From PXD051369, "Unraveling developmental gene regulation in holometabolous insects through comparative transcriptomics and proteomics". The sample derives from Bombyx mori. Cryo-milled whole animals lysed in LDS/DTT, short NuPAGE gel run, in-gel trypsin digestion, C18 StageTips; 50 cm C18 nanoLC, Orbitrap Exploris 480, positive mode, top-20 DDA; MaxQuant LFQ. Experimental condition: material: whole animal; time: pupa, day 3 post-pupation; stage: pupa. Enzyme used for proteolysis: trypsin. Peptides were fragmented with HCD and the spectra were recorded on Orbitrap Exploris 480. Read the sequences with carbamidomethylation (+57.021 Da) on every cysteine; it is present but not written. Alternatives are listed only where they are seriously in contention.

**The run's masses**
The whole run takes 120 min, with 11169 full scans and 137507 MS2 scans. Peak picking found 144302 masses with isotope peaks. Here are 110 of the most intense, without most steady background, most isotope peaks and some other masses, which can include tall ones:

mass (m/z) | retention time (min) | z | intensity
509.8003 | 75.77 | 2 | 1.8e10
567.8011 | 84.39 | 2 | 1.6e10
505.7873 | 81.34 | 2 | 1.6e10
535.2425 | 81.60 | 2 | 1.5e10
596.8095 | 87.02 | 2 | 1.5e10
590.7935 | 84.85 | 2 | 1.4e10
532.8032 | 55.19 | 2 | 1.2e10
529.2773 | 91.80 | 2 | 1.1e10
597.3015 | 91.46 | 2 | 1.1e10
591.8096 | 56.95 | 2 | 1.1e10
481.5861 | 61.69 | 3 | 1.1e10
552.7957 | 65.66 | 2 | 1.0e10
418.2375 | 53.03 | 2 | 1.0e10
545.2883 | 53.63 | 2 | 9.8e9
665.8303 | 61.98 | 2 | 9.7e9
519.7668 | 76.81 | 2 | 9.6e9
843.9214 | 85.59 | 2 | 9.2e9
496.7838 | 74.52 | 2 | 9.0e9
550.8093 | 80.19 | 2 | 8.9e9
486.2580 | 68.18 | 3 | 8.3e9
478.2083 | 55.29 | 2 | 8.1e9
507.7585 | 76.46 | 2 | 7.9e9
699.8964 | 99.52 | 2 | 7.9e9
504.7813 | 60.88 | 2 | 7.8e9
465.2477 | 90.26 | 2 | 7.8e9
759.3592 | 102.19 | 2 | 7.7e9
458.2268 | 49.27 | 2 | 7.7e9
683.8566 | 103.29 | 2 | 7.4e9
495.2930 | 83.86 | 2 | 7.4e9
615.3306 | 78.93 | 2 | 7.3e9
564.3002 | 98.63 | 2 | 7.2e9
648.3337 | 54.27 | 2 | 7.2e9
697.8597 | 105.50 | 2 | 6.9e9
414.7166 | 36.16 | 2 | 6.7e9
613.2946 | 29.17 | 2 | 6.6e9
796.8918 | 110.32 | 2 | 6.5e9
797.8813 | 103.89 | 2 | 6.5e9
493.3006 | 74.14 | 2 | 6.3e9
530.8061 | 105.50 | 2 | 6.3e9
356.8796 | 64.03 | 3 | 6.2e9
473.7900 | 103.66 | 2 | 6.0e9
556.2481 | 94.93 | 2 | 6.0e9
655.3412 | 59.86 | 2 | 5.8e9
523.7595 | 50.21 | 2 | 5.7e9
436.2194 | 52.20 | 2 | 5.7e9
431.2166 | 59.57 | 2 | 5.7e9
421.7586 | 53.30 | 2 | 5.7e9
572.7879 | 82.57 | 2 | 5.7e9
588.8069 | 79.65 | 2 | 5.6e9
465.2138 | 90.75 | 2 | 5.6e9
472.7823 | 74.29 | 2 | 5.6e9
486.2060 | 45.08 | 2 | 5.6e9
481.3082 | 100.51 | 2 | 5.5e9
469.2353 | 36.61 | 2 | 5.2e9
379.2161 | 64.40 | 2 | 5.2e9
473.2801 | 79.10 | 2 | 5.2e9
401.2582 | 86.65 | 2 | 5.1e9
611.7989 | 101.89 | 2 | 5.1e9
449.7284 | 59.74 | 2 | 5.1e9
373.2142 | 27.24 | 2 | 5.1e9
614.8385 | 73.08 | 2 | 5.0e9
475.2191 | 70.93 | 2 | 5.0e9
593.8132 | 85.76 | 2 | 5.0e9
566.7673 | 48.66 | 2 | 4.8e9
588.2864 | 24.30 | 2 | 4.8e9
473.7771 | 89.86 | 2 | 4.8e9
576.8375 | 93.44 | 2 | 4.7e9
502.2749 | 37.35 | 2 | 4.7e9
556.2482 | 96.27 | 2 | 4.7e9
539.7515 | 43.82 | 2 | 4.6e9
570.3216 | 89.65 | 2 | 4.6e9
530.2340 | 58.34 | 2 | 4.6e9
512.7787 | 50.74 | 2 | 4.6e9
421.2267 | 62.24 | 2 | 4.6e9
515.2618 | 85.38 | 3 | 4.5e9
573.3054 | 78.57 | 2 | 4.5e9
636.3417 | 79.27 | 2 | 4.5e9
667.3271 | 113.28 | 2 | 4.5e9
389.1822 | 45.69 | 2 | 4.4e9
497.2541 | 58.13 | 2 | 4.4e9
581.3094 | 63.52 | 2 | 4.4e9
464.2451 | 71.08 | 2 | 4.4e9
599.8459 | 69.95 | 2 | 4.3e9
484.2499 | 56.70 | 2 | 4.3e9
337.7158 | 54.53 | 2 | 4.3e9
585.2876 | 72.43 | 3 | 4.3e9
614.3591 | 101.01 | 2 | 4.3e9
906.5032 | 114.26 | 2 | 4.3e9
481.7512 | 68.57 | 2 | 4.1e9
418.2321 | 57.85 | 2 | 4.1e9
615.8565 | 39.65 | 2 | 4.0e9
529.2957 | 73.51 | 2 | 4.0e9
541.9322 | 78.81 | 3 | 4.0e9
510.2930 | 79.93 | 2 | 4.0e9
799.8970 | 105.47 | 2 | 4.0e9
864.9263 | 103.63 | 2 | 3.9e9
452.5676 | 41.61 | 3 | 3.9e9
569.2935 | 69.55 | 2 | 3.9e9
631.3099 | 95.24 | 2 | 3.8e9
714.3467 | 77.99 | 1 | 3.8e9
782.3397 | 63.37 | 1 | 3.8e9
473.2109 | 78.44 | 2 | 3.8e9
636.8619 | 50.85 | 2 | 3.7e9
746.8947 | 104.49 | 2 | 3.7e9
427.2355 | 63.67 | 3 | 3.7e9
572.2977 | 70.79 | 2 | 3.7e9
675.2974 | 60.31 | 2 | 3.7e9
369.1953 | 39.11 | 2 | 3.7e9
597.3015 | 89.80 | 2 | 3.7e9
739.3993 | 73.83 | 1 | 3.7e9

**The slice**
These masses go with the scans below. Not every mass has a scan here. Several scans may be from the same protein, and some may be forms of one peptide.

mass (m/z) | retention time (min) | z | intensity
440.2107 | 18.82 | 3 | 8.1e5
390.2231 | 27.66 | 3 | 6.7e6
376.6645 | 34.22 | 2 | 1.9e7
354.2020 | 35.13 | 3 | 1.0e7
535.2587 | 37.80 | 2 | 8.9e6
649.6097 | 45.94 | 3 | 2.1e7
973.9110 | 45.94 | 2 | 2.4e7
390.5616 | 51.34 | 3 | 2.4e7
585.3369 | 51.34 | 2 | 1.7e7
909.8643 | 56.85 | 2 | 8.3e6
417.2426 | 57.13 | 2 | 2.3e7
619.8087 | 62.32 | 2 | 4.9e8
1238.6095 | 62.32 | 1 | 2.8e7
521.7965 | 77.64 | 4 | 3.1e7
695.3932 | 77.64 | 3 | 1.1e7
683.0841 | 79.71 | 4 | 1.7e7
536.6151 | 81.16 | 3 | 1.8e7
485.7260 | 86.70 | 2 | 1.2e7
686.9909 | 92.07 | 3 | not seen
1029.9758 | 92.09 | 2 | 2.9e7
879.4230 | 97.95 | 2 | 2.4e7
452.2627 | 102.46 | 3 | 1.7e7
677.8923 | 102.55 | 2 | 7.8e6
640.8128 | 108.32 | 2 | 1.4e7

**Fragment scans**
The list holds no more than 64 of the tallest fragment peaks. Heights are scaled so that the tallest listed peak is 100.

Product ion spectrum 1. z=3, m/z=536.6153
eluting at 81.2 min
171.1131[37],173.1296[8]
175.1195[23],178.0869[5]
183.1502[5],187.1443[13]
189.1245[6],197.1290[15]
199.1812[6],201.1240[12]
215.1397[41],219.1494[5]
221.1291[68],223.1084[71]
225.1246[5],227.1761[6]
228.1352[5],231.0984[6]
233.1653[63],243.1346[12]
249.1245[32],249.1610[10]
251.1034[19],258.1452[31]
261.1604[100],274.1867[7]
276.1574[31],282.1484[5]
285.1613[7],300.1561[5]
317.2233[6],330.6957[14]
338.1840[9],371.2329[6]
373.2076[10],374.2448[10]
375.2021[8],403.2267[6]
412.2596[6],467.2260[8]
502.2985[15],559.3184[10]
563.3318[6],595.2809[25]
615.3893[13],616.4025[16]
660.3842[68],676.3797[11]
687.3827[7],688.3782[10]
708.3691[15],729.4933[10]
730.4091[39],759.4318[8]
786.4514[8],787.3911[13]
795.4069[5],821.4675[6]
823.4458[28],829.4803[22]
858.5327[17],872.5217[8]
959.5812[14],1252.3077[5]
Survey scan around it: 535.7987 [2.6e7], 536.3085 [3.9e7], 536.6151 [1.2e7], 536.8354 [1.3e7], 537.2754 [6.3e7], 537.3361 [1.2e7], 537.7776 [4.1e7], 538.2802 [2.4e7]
Identified fragments: 595.2809 y4 | 175.1195 y1 | 708.3691 y5 | 787.3911 b7 | 338.1840 y2 | 467.2260 y3
Suggested sequence: TKEEALDILQEYR - 90%
Likely interfering peptide: ITEISLVAVK, 2+, precursor 536.84. Ions: 215.1397 b2 | 616.4025 y6 | 729.4933 y7 | 858.5327 y8 | 959.5812 y9

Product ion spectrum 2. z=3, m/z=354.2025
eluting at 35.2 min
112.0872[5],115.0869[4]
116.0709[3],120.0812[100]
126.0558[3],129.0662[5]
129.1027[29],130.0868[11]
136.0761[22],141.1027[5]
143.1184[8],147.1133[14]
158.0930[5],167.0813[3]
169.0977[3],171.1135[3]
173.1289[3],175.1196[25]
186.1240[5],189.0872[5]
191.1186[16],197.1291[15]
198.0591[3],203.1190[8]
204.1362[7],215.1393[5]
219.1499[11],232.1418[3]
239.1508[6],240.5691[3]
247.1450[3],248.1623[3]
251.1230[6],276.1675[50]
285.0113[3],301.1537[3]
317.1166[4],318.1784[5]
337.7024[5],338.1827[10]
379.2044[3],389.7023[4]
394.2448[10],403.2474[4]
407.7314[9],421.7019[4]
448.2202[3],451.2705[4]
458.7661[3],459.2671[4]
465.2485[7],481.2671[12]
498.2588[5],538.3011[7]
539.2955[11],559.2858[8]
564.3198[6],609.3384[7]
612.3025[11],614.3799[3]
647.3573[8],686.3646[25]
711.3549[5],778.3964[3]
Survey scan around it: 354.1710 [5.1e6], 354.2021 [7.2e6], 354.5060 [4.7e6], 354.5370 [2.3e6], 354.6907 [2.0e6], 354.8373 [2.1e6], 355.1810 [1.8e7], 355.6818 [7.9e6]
Identified fragments: 120.0812 Imm-F | 276.1675 y2 | 175.1196 y1 | 481.2671 y8 2+ | 219.1499 a2 | 407.7314 y7 2+ | 559.2858 y5 | 112.0872 Imm-R-NH3 | 158.0930 y1-NH3 | 403.2474 internal FVR | 247.1450 b2
Suggested sequence: VFVRPADTR - 99%

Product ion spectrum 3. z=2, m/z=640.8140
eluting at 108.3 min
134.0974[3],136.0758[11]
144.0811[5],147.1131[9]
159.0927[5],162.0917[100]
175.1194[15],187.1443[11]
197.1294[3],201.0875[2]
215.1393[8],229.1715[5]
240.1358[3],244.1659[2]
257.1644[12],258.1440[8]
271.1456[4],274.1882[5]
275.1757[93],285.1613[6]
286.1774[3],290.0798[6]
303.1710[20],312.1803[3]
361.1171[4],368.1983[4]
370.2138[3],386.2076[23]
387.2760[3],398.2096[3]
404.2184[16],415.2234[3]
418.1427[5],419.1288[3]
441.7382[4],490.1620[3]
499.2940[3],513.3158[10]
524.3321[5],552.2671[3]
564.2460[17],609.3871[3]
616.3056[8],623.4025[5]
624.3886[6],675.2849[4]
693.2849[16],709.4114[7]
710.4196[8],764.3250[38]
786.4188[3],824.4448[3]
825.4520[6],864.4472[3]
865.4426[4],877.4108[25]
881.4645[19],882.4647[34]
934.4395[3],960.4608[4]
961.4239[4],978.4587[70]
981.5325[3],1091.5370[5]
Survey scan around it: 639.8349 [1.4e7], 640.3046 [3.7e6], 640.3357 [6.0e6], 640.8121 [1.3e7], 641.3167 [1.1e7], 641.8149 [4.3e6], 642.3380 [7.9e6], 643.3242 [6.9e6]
Identified fragments: 162.0917 a1 | 978.4587 y8 | 764.3250 y6 | 877.4108 b7 | 386.2076 b3-H2O | 303.1710 b2 | 564.2460 y4 | 404.2184 b3 | 693.2849 y5 | 187.1443 internal IT-CO | 147.1131 y1 | 215.1393 internal IT | 258.1440 y2-NH3 | 285.1613 b2-H2O | 290.0798 internal EC | 418.1427 internal CEQ | 1091.5370 y9 | 961.4239 y8-NH3 | 361.1171 internal AEC | 499.2940 b4-H2O | 286.1774 internal TLA | 197.1294 internal IT-H2O | 490.1620 internal AECE | 201.0875 internal AE
Suggested sequence: (ac)-FITLAECEQK - 85%

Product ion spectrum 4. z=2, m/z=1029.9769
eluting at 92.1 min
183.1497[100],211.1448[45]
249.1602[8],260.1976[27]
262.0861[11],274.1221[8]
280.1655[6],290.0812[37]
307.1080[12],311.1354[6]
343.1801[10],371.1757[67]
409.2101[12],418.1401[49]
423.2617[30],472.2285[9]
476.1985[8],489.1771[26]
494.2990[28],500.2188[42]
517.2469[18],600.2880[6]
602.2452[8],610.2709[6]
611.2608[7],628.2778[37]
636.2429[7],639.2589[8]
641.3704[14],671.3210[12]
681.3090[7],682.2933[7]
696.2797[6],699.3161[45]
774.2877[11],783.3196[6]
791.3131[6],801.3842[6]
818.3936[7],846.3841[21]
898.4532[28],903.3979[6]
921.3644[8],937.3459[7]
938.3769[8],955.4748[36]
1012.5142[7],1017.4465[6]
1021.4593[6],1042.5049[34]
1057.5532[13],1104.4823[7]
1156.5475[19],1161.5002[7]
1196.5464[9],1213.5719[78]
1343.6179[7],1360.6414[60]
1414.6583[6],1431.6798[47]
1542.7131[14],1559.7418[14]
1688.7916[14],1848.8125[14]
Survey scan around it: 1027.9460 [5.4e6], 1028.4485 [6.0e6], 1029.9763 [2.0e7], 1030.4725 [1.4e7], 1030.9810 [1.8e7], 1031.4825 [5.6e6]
Identified fragments: 183.1497 a2 | 1213.5719 y11 | 371.1757 b3 | 1360.6414 y12 | 418.1401 internal CEQ | 1431.6798 y13 | 211.1448 b2 | 699.3161 b6 | 500.2188 b4 | 628.2778 b5 | 290.0812 internal CE | 955.4748 y8 | 1042.5049 y9 | 423.2617 y3 | 494.2990 y4 | 898.4532 y7 | 260.1976 y2 | 489.1771 internal CEQA | 846.3841 b7 | 1156.5475 y10 | 1688.7916 y15 | 1848.8125 y16 | 641.3704 y5 | 1559.7418 y14 | 1542.7131 y14-NH3 | 671.3210 a6 | 262.0861 internal CE-CO | 343.1801 a3 | 1196.5464 y11-NH3 | 639.2589 internal PCFAY | 274.1221 internal IC | 476.1985 internal PCFA | 1161.5002 b11 | 1104.4823 b10 | 682.2933 b6-NH3 | 1343.6179 y12-NH3 | 818.3936 a7 | 681.3090 b6-H2O | 1017.4465 b9 | 610.2709 b5-H2O | 903.3979 b8 | 1414.6583 y13-NH3 | 1021.4593 precursor-NH3 2+
Suggested sequence: PICEQAFGNSGPCFAYIK - 99%

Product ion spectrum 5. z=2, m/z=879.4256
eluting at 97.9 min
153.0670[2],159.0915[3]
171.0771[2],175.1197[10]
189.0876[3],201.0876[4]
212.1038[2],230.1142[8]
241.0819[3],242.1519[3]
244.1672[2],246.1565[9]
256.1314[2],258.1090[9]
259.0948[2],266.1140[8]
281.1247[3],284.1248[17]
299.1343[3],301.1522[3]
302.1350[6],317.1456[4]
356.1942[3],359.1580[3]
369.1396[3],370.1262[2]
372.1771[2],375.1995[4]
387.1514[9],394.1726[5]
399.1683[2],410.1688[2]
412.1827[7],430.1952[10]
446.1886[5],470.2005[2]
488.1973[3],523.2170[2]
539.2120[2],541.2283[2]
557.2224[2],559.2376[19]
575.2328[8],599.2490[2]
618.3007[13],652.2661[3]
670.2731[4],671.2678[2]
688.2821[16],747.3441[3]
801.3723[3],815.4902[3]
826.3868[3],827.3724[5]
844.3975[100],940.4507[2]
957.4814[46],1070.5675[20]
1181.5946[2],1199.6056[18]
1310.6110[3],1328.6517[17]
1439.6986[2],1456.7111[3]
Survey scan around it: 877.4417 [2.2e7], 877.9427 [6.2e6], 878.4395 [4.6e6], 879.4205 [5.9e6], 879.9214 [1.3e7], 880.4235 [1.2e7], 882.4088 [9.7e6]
Identified fragments: 844.3975 y7 | 957.4814 y8 | 1070.5675 y9 | 559.2376 b5 | 1199.6056 y10 | 1328.6517 y11 | 284.1248 b3-H2O | 688.2821 b6 | 618.3007 y5 | 430.1952 b4 | 175.1197 y1 | 258.1090 internal QE | 387.1514 internal QEE | 246.1565 y2 | 230.1142 internal TQ | 412.1827 b4-H2O | 302.1350 b3 | 827.3724 y7-NH3 | 446.1886 internal STQE | 670.2731 b6-H2O | 317.1456 internal STQ | 375.1995 y3 | 201.0876 b2 | 1456.7111 y12 | 359.1580 internal TQE | 488.1973 internal TQEE | 159.0915 Imm-W | 801.3723 b7 | 747.3441 y6 | 241.0819 internal EE-H2O | 189.0876 internal ST | 369.1396 internal QEE-H2O | 299.1343 internal STQ-H2O | 826.3868 y7-H2O | 171.0771 internal ST-H2O | 541.2283 b5-H2O | 940.4507 y8-NH3 | 372.1771 internal EEI | 1181.5946 y10-H2O | 259.0948 internal EE | 599.2490 internal PEGWE | 212.1038 internal TQ-H2O
Suggested sequence: (ac)-ASTQEEILPEGWEAR - 99%

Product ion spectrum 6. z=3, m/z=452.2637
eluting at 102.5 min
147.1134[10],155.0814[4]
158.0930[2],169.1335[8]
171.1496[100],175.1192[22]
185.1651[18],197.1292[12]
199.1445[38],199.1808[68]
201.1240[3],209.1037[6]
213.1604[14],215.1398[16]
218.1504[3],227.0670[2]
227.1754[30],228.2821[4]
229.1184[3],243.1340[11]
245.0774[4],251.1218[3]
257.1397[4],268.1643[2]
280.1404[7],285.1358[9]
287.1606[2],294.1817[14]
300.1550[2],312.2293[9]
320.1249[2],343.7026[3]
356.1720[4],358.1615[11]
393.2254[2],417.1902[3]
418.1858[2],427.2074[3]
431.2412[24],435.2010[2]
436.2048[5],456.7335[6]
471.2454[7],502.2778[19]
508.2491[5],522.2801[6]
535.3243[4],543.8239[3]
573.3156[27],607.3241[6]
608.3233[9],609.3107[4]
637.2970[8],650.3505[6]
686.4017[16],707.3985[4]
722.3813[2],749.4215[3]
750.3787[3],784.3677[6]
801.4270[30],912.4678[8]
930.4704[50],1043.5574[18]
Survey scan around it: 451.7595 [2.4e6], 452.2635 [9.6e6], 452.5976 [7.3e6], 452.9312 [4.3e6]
Identified fragments: 171.1496 a2 | 199.1808 internal LL-CO | 930.4704 y8 | 199.1445 b2 | 801.4270 y7 | 227.1754 internal LL | 573.3156 y5 | 431.2412 y3 | 502.2778 y4 | 185.1651 internal VL-CO | 1043.5574 y9 | 686.4017 y6 | 215.1398 internal LE-CO | 294.1817 y2 | 213.1604 internal VL | 243.1340 internal LE | 358.1615 internal LED | 147.1134 y1 | 285.1358 internal HF | 312.2293 b3 | 912.4678 y8-H2O | 280.1404 internal AAH | 471.2454 internal LLED | 209.1037 internal AH | 456.7335 y8-H2O 2+ | 522.2801 y9 2+ | 245.0774 internal ED | 356.1720 internal AHF | 257.1397 internal HF-CO | 201.1240 internal DL-CO | 343.7026 y6 2+ | 427.2074 internal AAHF | 229.1184 internal DL | 287.1606 y5 2+ | 300.1550 internal DLA | 393.2254 internal LAAH | 227.0670 internal ED-H2O
Suggested sequence: VVLLEDLAAHFK - 99%

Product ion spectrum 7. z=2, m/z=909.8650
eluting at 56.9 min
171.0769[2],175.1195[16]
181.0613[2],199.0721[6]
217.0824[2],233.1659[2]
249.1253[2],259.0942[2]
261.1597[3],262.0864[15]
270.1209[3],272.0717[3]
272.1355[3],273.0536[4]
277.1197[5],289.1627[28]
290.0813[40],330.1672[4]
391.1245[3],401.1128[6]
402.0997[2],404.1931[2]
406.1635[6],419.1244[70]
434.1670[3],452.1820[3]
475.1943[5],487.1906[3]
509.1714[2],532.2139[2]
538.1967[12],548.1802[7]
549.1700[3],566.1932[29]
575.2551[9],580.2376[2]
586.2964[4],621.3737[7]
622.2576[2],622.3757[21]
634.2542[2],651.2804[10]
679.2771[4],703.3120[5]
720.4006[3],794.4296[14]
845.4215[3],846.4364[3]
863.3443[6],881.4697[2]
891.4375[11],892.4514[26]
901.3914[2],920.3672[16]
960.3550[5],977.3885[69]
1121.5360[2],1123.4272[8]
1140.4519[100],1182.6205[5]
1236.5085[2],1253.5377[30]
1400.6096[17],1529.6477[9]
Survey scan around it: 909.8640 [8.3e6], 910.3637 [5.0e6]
Identified fragments: 1140.4519 y10 | 419.1244 b3 | 977.3885 y9 | 290.0813 b2 | 1253.5377 y11 | 566.1932 b4 | 289.1627 y2 | 1400.6096 y12 | 920.3672 y8 | 175.1195 y1 | 262.0864 a2 | 538.1967 a4 | 651.2804 a5 | 1529.6477 y13 | 575.2551 y5 | 1123.4272 y10-NH3 | 548.1802 b4-H2O | 401.1128 b3-H2O | 863.3443 y7 | 406.1635 internal EEF | 277.1197 internal EF | 960.3550 y9-NH3 | 703.3120 y6 | 679.2771 b5 | 272.0717 b2-H2O | 261.1597 internal FI | 272.1355 y2-NH3 | 1236.5085 y11-NH3 | 259.0942 internal EE | 233.1659 internal FI-CO | 249.1253 internal EF-CO | 404.1931 y3
Suggested sequence: CEEFIYGGCQGNDNR - 99%

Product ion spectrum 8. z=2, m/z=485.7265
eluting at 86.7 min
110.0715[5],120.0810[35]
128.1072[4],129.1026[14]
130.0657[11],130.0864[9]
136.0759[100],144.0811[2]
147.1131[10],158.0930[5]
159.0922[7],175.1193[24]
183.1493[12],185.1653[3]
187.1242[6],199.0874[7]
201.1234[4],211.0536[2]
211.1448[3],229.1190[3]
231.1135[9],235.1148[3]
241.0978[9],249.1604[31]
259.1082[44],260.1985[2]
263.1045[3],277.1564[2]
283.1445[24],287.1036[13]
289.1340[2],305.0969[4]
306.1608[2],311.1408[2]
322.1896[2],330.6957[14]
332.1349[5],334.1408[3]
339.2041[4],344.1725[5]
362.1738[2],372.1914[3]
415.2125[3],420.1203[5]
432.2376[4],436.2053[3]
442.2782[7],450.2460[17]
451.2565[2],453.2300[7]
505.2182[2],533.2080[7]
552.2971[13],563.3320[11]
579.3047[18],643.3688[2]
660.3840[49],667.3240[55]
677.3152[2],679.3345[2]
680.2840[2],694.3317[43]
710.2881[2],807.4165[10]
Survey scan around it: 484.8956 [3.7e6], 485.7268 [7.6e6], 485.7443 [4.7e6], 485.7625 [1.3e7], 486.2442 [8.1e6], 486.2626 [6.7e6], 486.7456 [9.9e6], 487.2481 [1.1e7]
Identified fragments: none made
Suggested sequence: no reliable match

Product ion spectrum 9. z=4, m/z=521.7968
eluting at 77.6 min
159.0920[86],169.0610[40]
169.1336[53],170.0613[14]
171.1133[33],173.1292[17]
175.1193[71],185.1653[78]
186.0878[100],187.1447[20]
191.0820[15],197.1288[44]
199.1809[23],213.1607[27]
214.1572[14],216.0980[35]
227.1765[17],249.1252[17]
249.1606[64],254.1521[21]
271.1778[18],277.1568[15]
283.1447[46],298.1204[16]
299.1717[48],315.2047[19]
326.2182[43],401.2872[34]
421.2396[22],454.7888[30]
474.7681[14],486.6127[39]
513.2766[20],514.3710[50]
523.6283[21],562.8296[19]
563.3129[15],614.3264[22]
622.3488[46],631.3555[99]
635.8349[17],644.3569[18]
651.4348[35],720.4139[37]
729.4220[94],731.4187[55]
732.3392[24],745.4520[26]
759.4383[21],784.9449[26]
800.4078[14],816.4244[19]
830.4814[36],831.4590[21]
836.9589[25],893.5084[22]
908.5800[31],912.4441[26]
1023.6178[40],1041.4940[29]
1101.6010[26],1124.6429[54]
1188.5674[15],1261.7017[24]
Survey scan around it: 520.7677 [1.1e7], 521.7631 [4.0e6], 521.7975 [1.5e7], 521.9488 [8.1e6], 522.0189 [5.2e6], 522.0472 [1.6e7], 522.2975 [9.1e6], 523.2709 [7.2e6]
Identified fragments: 186.0878 internal GQ | 631.3555 y11 2+ | 729.4220 y13 2+ | 175.1193 y1 | 1124.6429 y10 | 169.1336 internal PV-CO | 514.3710 y4 | 299.1717 b3 | 622.3488 y11-H2O 2+ | 197.1288 internal PV | 326.2182 y5 2+ | 486.6127 y13 3+ | 720.4139 y13-H2O 2+ | 216.0980 internal SQ | 651.4348 y5 | 401.2872 y3 | 171.1133 b2 | 908.5800 y8 | 454.7888 y8 2+ | 836.9589 y15 2+ | 1261.7017 y11 | 199.1809 internal II-CO | 893.5084 y16 2+ | 421.2396 y11 3+ | 562.8296 y10 2+ | 271.1778 a3 | 227.1765 internal II
Suggested sequence: IGQLSQPVHTDSGIHIILR - 99%

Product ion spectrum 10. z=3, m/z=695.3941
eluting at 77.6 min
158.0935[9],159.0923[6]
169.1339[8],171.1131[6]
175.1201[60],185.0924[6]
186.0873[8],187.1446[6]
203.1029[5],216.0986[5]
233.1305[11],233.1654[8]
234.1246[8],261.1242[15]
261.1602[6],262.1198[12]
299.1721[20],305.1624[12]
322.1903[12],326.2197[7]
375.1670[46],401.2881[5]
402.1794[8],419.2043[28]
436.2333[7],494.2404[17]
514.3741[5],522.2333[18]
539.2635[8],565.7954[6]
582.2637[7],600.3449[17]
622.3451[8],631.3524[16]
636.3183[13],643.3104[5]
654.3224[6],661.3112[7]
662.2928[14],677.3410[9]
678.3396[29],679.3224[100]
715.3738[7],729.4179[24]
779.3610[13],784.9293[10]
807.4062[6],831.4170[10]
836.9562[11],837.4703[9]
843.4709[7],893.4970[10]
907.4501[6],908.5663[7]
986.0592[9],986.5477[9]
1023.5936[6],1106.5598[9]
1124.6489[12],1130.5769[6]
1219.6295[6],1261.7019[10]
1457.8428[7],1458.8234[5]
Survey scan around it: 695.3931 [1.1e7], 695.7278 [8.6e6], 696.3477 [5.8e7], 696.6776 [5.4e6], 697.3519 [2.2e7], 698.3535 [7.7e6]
Same neutral mass as scan 9, in a different charge state and at about the same time. Shared peaks include that scan's y5 2+, y8, y10, y11, y11 2+, y13 2+, y15 2+ and y16 2+.
Identified fragments: 175.1201 y1 | 729.4179 y13 2+ | 299.1721 b3 | 631.3524 y11 2+ | 1124.6489 y10 | 836.9562 y15 2+ | 893.4970 y16 2+ | 1261.7019 y11 | 784.9293 y14-NH3 2+ | 158.0935 y1-NH3 | 986.0592 y18 2+ | 622.3451 y11-H2O 2+ | 908.5663 y8 | 326.2197 y5 2+ | 1457.8428 y13 | 171.1131 b2 | 1023.5936 y9 | 514.3741 y4 | 401.2881 y3
Suggested sequence: IGQLSQPVHTDSGIHIILR - 99%

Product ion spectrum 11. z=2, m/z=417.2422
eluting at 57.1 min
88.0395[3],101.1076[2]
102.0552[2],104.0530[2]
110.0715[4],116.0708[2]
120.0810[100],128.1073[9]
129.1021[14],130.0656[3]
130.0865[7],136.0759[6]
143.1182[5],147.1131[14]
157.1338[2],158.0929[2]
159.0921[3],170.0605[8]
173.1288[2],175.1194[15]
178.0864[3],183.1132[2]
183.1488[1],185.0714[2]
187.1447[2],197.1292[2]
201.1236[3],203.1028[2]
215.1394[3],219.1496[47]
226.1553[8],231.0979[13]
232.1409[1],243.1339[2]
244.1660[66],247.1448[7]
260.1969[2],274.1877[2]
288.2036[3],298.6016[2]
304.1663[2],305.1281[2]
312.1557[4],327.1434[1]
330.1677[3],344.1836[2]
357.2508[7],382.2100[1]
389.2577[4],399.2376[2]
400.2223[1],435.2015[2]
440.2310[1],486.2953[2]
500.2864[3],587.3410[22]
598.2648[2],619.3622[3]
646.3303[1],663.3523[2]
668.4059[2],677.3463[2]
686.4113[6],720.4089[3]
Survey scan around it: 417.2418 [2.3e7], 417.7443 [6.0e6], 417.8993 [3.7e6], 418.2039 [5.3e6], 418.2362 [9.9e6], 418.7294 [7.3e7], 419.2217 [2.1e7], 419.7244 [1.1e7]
Identified fragments: 120.0810 Imm-F | 244.1660 y2 | 219.1496 a2 | 587.3410 y5 | 129.1021 y1-H2O | 147.1131 y1 | 231.0979 internal TE | 226.1553 y2-H2O | 130.0865 y1-NH3 | 247.1448 b2 | 357.2508 y3 | 686.4113 y6 | 312.1557 internal VTE-H2O | 330.1677 internal VTE | 201.1236 internal VT | 215.1394 internal EI-CO | 183.1132 internal VT-H2O | 344.1836 internal TEI | 173.1288 internal VT-CO | 102.0552 Imm-E | 203.1028 internal TE-CO | 101.1076 Imm-K | 486.2953 y4 | 243.1339 internal EI | 668.4059 y6-H2O
Suggested sequence: FVTEIPK - 99%

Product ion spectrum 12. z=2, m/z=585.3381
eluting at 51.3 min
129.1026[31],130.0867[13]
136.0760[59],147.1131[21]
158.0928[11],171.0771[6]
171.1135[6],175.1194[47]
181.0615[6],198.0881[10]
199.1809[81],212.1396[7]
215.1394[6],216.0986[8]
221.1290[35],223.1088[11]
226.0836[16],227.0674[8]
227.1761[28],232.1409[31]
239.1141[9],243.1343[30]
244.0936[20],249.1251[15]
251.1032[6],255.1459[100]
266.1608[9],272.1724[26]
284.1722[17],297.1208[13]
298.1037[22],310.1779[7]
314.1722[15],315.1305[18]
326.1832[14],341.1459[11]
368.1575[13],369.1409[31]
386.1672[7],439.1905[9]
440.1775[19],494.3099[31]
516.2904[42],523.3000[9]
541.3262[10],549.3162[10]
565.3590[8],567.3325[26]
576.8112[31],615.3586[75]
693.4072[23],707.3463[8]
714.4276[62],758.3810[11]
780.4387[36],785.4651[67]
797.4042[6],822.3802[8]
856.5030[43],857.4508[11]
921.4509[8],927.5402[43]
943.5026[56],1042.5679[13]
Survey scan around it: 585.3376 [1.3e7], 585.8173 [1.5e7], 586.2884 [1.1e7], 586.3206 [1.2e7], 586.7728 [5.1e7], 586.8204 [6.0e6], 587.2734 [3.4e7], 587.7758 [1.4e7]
Identified fragments: 199.1809 a2 | 136.0760 Imm-Y | 943.5026 y9 | 780.4387 y8 | 494.3099 y4 | 129.1026 y1-H2O | 227.1761 b2 | 693.4072 y7 | 147.1131 y1 | 284.1722 y2 | 130.0867 y1-NH3 | 198.0881 internal SGA-H2O | 266.1608 y2-H2O | 216.0986 internal SGA
Suggested sequence: LIYSGAAPLHK - 99%

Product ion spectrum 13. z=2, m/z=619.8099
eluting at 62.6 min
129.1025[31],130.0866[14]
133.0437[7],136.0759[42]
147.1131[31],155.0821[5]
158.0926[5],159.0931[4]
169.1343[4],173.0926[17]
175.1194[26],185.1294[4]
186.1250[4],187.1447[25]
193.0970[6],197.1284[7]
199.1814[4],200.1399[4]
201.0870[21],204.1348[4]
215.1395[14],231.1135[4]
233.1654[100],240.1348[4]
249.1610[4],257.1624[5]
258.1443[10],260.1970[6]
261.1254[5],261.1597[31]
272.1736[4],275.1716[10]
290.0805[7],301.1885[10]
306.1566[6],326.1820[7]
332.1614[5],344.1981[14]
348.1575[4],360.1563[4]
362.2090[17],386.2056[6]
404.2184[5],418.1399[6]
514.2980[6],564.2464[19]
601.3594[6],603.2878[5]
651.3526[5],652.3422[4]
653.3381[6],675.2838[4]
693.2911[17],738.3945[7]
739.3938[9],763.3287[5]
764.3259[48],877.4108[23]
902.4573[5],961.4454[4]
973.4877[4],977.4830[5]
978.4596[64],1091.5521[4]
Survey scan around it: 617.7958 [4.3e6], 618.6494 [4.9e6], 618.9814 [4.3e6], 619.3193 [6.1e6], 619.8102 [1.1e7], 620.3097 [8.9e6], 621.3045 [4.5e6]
Relative to scan 3, the neutral mass is about 42.01 Da lighter. Recurring here: scan 3's y1, y4, y5, y6, y8 and y9. Shifted by that mass: that scan's b2 to 261.1597, b3 to 362.2090.
Identified fragments: 233.1654 a2 | 978.4596 y8 | 764.3259 y6 | 129.1025 y1-H2O | 147.1131 y1 | 261.1597 b2 | 187.1447 internal IT-CO | 877.4108 y7 | 201.0870 internal AE | 564.2464 y4 | 362.2090 b3 | 173.0926 internal AE-CO | 693.2911 y5 | 130.0866 y1-NH3 | 215.1395 internal IT | 344.1981 b3-H2O | 258.1443 y2-NH3 | 275.1716 y2 | 197.1284 internal IT-H2O | 290.0805 internal EC | 133.0437 Imm-C(cam) | 386.2056 y3-H2O | 418.1399 internal CEQ | 404.2184 y3 | 257.1624 y2-H2O | 675.2838 y5-H2O | 185.1294 internal LA | 1091.5521 y9
Suggested sequence: FITLAECEQK - 99%

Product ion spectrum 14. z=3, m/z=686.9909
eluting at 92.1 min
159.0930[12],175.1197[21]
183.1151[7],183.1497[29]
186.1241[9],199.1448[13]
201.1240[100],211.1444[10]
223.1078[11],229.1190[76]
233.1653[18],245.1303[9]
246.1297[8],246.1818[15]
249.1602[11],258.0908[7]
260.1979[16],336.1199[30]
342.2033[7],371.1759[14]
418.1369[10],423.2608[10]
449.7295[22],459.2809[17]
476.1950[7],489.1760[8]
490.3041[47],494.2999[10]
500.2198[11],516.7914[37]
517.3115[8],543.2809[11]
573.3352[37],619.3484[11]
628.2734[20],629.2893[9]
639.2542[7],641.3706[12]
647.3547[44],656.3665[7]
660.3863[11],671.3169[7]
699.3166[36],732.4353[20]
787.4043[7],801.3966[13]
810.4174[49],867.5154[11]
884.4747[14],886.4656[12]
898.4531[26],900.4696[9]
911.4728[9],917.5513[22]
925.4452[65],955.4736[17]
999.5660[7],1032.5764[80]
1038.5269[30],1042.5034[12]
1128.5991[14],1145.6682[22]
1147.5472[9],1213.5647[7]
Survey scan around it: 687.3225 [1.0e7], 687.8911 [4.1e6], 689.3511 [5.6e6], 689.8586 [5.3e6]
The same neutral mass as scan 4, at another charge and at about the same time. The peaks in common include scan 4's y2, y3, y4, y5, y7, y8, y9 and y11.
Identified fragments: 699.3166 b6 | 183.1497 a2 | 898.4531 y7 | 449.7295 y7 2+ | 628.2734 b5 | 955.4736 y8 | 260.1979 y2 | 371.1759 b3 | 801.3966 y6 | 641.3706 y5 | 1042.5034 y9 | 500.2198 b4 | 418.1369 internal CEQ | 211.1444 b2 | 423.2608 y3 | 494.2999 y4 | 489.1760 internal CEQA | 476.1950 internal PCFA | 1213.5647 y11 | 671.3169 a6
Suggested sequence: PICEQAFGNSGPCFAYIK - 90%

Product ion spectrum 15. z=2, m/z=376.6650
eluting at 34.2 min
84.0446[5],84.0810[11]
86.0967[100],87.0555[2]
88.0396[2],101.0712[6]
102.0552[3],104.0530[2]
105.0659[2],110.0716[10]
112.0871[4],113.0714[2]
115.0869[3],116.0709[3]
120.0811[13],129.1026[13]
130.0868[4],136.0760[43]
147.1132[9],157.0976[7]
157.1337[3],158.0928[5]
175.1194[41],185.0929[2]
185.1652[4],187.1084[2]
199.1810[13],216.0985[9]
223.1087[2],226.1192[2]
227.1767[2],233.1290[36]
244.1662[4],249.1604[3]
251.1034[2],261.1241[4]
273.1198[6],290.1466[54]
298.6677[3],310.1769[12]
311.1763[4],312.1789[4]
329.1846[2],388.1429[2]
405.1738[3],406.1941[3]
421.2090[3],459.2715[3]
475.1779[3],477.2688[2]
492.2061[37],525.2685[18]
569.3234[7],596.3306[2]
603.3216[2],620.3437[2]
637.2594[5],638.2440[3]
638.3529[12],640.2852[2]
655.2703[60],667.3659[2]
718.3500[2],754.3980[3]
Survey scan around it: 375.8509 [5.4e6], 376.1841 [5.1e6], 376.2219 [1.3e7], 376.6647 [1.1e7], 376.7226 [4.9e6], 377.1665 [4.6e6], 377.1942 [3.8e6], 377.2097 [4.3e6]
Identified fragments: none made
Suggested sequence: no confident match

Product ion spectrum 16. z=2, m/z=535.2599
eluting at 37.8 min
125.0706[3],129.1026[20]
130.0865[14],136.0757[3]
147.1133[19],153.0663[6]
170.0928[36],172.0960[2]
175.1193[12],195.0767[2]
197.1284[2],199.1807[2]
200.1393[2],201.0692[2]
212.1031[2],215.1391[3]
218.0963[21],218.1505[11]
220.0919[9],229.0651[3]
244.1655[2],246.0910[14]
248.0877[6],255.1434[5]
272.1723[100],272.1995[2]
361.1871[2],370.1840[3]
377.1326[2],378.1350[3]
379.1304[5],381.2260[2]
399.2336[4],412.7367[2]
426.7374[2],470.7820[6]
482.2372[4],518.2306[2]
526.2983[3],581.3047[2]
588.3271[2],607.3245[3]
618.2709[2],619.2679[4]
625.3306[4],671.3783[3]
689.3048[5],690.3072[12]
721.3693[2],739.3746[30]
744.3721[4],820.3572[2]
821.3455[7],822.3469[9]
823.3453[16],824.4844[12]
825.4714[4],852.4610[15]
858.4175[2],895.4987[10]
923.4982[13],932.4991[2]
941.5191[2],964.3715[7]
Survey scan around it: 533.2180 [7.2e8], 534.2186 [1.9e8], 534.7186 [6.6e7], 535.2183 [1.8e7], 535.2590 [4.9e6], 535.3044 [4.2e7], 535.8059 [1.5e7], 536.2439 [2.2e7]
Identified fragments: 175.1193 y1 | 744.3721 y6 | 482.2372 y4 | 136.0757 Imm-Y | 581.3047 y5 | 212.1031 b2 | 858.4175 y7 | 195.0767 b2-NH3
Suggested sequence: NPNYVYGSR - 70%

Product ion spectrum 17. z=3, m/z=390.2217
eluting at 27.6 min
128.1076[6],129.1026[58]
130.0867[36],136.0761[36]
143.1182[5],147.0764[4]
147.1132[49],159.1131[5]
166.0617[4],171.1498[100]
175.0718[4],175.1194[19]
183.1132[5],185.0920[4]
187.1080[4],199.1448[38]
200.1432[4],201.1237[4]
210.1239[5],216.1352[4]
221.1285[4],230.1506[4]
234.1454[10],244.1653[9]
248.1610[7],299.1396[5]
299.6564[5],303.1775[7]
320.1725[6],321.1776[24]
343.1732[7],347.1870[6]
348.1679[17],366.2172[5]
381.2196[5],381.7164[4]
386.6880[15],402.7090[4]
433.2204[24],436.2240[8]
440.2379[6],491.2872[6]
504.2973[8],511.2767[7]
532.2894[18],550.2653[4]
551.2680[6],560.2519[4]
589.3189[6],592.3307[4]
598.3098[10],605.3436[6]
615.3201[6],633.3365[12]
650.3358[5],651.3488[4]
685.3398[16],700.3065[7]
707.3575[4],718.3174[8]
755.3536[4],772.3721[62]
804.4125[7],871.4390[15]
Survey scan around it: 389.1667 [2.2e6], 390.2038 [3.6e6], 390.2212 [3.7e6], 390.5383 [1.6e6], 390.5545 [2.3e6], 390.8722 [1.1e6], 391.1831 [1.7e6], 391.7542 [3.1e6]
Identified fragments: 171.1498 a2 | 772.3721 y7 | 199.1448 b2 | 175.1194 y1 | 685.3398 y6 | 386.6880 y7 2+ | 871.4390 y8 | 598.3098 y5 | 436.2240 y8 2+ | 511.2767 y4 | 303.1775 y2 | 343.1732 y6 2+ | 440.2379 y3 | 299.6564 y5 2+
Suggested sequence: VVVVSSSAHQR - 99%

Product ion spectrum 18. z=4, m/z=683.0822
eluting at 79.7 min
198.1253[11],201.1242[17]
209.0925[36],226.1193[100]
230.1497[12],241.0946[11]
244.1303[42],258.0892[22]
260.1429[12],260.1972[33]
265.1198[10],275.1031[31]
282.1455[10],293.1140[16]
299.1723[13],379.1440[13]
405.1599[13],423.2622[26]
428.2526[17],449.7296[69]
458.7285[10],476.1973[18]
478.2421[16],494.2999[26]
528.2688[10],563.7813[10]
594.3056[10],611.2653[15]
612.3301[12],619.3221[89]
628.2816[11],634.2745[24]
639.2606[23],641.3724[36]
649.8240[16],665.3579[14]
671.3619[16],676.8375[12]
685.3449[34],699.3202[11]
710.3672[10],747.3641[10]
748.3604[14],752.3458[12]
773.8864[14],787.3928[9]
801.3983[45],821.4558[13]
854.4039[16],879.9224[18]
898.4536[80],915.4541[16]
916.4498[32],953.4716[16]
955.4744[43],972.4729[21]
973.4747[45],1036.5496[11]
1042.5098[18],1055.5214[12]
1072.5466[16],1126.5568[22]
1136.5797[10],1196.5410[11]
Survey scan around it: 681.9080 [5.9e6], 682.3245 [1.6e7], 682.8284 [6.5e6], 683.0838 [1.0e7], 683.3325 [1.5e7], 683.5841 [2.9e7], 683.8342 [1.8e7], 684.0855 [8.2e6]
Against scan 14, this peptide measures about 670.35 Da heavier. Recurring here: that scan's y3, y4, y5, y6, y7, y7 2+, y8 and y9.
Identified fragments: 226.1193 b2-H2O | 898.4536 y7 | 449.7296 y7 2+ | 801.3983 y6 | 955.4744 y8 | 244.1303 b2 | 641.3724 y5 | 685.3449 b12 2+ | 260.1972 y2 | 916.4498 b17 2+ | 494.2999 y4 | 423.2622 y3 | 639.2606 internal PCFAY | 1042.5098 y9 | 476.1973 internal PCFA | 428.2526 internal KPTT | 649.8240 b11 2+ | 478.2421 y8 2+ | 379.1440 internal CFA | 405.1599 internal PCF | 676.8375 b12-NH3 2+ | 752.3458 internal PCFAYI | 230.1497 internal TK | 628.2816 internal PICEQ | 699.3202 internal PICEQA | 1196.5410 y11-NH3 | 787.3928 b14 2+
Suggested sequence: DKPTTKPICEQAFGNSGPCFAYIK - 99%

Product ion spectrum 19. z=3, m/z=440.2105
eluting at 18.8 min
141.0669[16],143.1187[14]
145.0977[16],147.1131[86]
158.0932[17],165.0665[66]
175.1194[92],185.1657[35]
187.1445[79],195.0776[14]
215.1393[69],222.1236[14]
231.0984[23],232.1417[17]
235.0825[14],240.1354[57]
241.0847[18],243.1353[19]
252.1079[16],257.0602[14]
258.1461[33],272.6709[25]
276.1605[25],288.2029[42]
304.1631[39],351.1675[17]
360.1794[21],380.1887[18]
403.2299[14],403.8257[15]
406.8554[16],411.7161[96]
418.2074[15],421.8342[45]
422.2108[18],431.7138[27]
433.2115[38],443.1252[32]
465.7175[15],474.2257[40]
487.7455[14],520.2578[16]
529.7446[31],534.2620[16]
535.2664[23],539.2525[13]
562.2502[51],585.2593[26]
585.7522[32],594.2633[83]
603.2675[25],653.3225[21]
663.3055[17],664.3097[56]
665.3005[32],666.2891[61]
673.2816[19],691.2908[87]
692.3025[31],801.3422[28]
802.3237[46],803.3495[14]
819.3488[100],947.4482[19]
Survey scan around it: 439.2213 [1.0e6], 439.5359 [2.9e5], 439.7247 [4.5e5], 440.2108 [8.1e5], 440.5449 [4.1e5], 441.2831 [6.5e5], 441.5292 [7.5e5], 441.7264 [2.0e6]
Identified fragments: 819.3488 y6 | 175.1194 y1 | 691.2908 y5 | 594.2633 y9-H2O 2+ | 215.1393 a2 | 562.2502 y4 | 802.3237 y6-NH3 | 474.2257 y7 2+ | 304.1631 y2 | 433.2115 y3 | 529.7446 y8-H2O 2+ | 801.3422 y6-H2O | 603.2675 y9 2+ | 947.4482 y7 | 673.2816 y5-H2O | 243.1353 b2 | 158.0932 y1-NH3 | 465.7175 y7-NH3 2+
Suggested sequence: IEEKQEEEER - 99%

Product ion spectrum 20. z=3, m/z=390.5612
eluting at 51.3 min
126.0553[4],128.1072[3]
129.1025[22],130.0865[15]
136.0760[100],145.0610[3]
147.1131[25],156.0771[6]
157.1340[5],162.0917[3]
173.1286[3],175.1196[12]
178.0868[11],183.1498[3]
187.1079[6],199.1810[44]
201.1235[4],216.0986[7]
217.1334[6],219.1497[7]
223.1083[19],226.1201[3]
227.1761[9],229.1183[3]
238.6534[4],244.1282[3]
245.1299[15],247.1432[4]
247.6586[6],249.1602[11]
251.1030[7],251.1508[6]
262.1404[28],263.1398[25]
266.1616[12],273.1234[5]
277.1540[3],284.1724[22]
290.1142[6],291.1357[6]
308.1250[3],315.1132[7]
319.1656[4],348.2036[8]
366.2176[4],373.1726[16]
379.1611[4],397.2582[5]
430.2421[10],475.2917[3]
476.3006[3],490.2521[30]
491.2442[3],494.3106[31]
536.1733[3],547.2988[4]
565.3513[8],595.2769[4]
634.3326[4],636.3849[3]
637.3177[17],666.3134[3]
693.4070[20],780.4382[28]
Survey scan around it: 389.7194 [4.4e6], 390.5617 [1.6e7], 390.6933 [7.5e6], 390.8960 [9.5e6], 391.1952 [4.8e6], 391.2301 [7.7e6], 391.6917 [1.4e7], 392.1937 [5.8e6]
The same neutral mass as scan 12, at another charge and at about the same time. Recurring here: that scan's b2, y1, y2, y4, y7 and y8.
Identified fragments: 136.0760 Imm-Y | 199.1810 a2 | 494.3106 y4 | 780.4382 y8 | 147.1131 y1 | 284.1724 y2 | 129.1025 y1-H2O | 693.4070 y7 | 223.1083 internal YS-CO | 130.0865 y1-NH3 | 266.1616 y2-H2O | 249.1602 internal IY-CO | 227.1761 b2 | 565.3513 y5 | 348.2036 internal PLH | 216.0986 internal SGA | 251.1030 internal YS | 290.1142 internal YSG-H2O | 247.6586 y4 2+ | 251.1508 internal LH | 397.2582 y3 | 379.1611 internal YSGA | 145.0610 internal SG | 476.3006 y4-H2O | 277.1540 internal IY | 308.1250 internal YSG | 636.3849 y6
Suggested sequence: LIYSGAAPLHK - 99%

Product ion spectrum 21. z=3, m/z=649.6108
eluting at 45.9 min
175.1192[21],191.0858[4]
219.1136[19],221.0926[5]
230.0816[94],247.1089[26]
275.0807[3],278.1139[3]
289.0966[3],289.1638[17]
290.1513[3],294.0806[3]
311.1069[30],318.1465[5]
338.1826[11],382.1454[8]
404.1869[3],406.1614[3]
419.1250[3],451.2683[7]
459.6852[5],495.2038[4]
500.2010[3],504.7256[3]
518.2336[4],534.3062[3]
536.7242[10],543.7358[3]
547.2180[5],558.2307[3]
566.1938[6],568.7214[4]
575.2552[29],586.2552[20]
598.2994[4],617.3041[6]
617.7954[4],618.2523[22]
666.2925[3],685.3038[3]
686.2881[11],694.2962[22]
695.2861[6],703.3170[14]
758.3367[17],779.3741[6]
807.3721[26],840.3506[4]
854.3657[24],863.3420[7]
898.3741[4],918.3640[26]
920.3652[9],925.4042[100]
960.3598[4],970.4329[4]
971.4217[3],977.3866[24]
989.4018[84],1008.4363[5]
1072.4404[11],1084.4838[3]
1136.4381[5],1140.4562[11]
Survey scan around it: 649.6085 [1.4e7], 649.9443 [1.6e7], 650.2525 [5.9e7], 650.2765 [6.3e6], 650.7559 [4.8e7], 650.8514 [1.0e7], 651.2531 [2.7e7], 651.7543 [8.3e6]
Against scan 7, this peptide measures about 128.10 Da heavier. The peaks in common include that scan's y2, y3, y5, y6, y7, y8, y9 and y10. Shifted by that mass: scan 7's b3 to 547.2180 (b4 here), b4 to 694.2962 (b5 here), b5 to 807.3721 (b6 here).
Identified fragments: 575.2552 y5 | 807.3721 b6 | 977.3866 y9 | 694.2962 b5 | 175.1192 y1 | 289.1638 y2 | 703.3170 y6 | 1140.4562 y10 | 686.2881 y6-NH3 | 920.3652 y8 | 863.3420 y7 | 779.3741 a6 | 566.1938 internal CEEF | 547.2180 b4 | 960.3598 y9-NH3 | 970.4329 b7 | 518.2336 y4 | 419.1250 internal CEE | 685.3038 y6-H2O | 666.2925 a5 | 275.0807 internal GGC | 1084.4838 b9 | 404.1869 y3 | 278.1139 internal YGG | 558.2307 y5-NH3 | 406.1614 internal EEF
Suggested sequence: KCEEFIYGGCQGNDNR - 99%

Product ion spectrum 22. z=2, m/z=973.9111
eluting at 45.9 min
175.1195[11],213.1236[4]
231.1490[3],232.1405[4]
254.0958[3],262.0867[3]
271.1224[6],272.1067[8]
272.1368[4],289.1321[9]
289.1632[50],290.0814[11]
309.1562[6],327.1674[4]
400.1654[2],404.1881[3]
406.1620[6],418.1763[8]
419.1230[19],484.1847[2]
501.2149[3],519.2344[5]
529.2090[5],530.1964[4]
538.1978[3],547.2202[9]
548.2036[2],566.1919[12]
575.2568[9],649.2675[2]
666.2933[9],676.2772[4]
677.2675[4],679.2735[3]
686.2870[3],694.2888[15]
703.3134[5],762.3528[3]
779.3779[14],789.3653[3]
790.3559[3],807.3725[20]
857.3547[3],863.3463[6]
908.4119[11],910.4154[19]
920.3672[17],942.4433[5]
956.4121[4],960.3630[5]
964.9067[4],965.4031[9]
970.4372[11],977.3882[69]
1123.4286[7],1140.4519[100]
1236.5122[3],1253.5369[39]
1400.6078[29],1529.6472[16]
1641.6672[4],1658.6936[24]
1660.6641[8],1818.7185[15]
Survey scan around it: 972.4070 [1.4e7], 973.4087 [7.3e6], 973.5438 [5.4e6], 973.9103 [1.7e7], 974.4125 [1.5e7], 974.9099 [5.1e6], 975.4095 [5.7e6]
Same neutral mass as scan 21, at another charge and at about the same time. Recurring here: that scan's y2, y3, y5, y6, y7, y8, y9 and y10.
Identified fragments: 1140.4519 y10 | 977.3882 y9 | 289.1632 y2 | 1253.5369 y11 | 1400.6078 y12 | 1658.6936 y14 | 807.3725 b6 | 419.1230 internal CEE | 920.3672 y8 | 1529.6472 y13 | 694.2888 b5 | 1818.7185 y15 | 779.3779 a6 | 566.1919 internal CEEF | 175.1195 y1 | 970.4372 b7 | 290.0814 internal CE | 965.4031 precursor-NH3 2+ | 575.2568 y5 | 547.2202 b4 | 289.1321 b2 | 666.2933 a5 | 272.1067 b2-NH3 | 418.1763 b3 | 1123.4286 y10-NH3 | 271.1224 b2-H2O | 863.3463 y7 | 406.1620 internal EEF | 960.3630 y9-NH3 | 529.2090 b4-H2O | 703.3134 y6 | 942.4433 a7 | 676.2772 b5-H2O | 677.2675 b5-NH3 | 1641.6672 y14-NH3 | 272.1368 y2-NH3 | 964.9067 precursor-H2O 2+ | 530.1964 b4-NH3 | 789.3653 b6-H2O | 262.0867 internal CE-CO | 404.1881 y3 | 686.2870 y6-NH3 | 1236.5122 y11-NH3 | 400.1654 b3-H2O
Suggested sequence: KCEEFIYGGCQGNDNR - 99%

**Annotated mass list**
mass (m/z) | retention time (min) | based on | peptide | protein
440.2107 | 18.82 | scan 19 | IEEKQEEEER | DDRGK domain-containing protein 1 (C0KYB6)
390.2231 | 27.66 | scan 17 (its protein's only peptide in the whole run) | VVVVSSSAHQR | Retinol dehydrogenase 13-like (A0A8R1WH10) (rests on one peptide)
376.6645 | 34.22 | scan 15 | unlabelled | -
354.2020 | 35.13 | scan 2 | VFVRPADTR | Tudor domain-containing protein 1 (A0A8R2HQV4)
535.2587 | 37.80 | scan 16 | NPNYVYGSR (uncertain) | Luciferin 4-monooxygenase (A0A8R2R2D4), if the peptide is right
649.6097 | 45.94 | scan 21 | KCEEFIYGGCQGNDNR | Chymotrypsin inhibitor SCI-I (P10831)
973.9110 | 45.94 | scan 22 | KCEEFIYGGCQGNDNR | Chymotrypsin inhibitor SCI-I (P10831)
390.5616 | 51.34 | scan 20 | LIYSGAAPLHK | Luciferin 4-monooxygenase (A0A8R2R2D4)
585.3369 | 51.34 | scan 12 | LIYSGAAPLHK | Luciferin 4-monooxygenase (A0A8R2R2D4)
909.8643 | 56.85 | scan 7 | CEEFIYGGCQGNDNR | Chymotrypsin inhibitor SCI-I (P10831)
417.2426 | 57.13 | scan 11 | FVTEIPK | Luciferin 4-monooxygenase (A0A8R2R2D4)
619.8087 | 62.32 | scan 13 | FITLAECEQK | Chymotrypsin inhibitor SCI-I (P10831)
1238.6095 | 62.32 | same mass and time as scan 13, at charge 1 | FITLAECEQK | Chymotrypsin inhibitor SCI-I (P10831)
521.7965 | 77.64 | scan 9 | IGQLSQPVHTDSGIHIILR | Peptidyl-prolyl cis-trans isomerase (Q2F5X0)
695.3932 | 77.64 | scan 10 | IGQLSQPVHTDSGIHIILR | Peptidyl-prolyl cis-trans isomerase (Q2F5X0)
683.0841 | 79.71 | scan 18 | DKPTTKPICEQAFGNSGPCFAYIK | Chymotrypsin inhibitor SCI-I (P10831)
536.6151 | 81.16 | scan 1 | TKEEALDILQEYR | Peptidyl-prolyl cis-trans isomerase (Q2F5X0)
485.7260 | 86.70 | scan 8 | unlabelled | -
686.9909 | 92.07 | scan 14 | PICEQAFGNSGPCFAYIK | Chymotrypsin inhibitor SCI-I (P10831)
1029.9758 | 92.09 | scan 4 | PICEQAFGNSGPCFAYIK | Chymotrypsin inhibitor SCI-I (P10831)
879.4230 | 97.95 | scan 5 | (ac)-ASTQEEILPEGWEAR | Peptidyl-prolyl cis-trans isomerase (Q2F5X0)
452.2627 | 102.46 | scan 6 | VVLLEDLAAHFK | DDRGK domain-containing protein 1 (C0KYB6)
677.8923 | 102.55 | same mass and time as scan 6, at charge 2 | VVLLEDLAAHFK | DDRGK domain-containing protein 1 (C0KYB6)
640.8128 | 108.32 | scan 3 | (ac)-FITLAECEQK | Chymotrypsin inhibitor SCI-I (P10831)

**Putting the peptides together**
- Scans 1, 5, 9 and 10: 3 peptides of Peptidyl-prolyl cis-trans isomerase (692898, Q2F5X0). These scans cover residues 2-16, 87-99 and 149-167 of its 169 residues.
- Scans 3, 4, 7, 13, 14, 18, 21 and 22: 5 peptides of Chymotrypsin inhibitor SCI-I (P10831). These scans cover residues 1-24 and 34-59 of its 62 residues.
- Scans 6 and 19: 2 peptides of DDRGK domain-containing protein 1 (C0KYB6). These scans cover residues 139-148 and 207-218 of its 289 residues.
- Scans 11, 12 and 20: 2 peptides of Luciferin 4-monooxygenase (101735849, A0A8R2R2D4). These scans cover residues 300-310 and 509-515 of its 537 residues. Scan 16 may belong here too.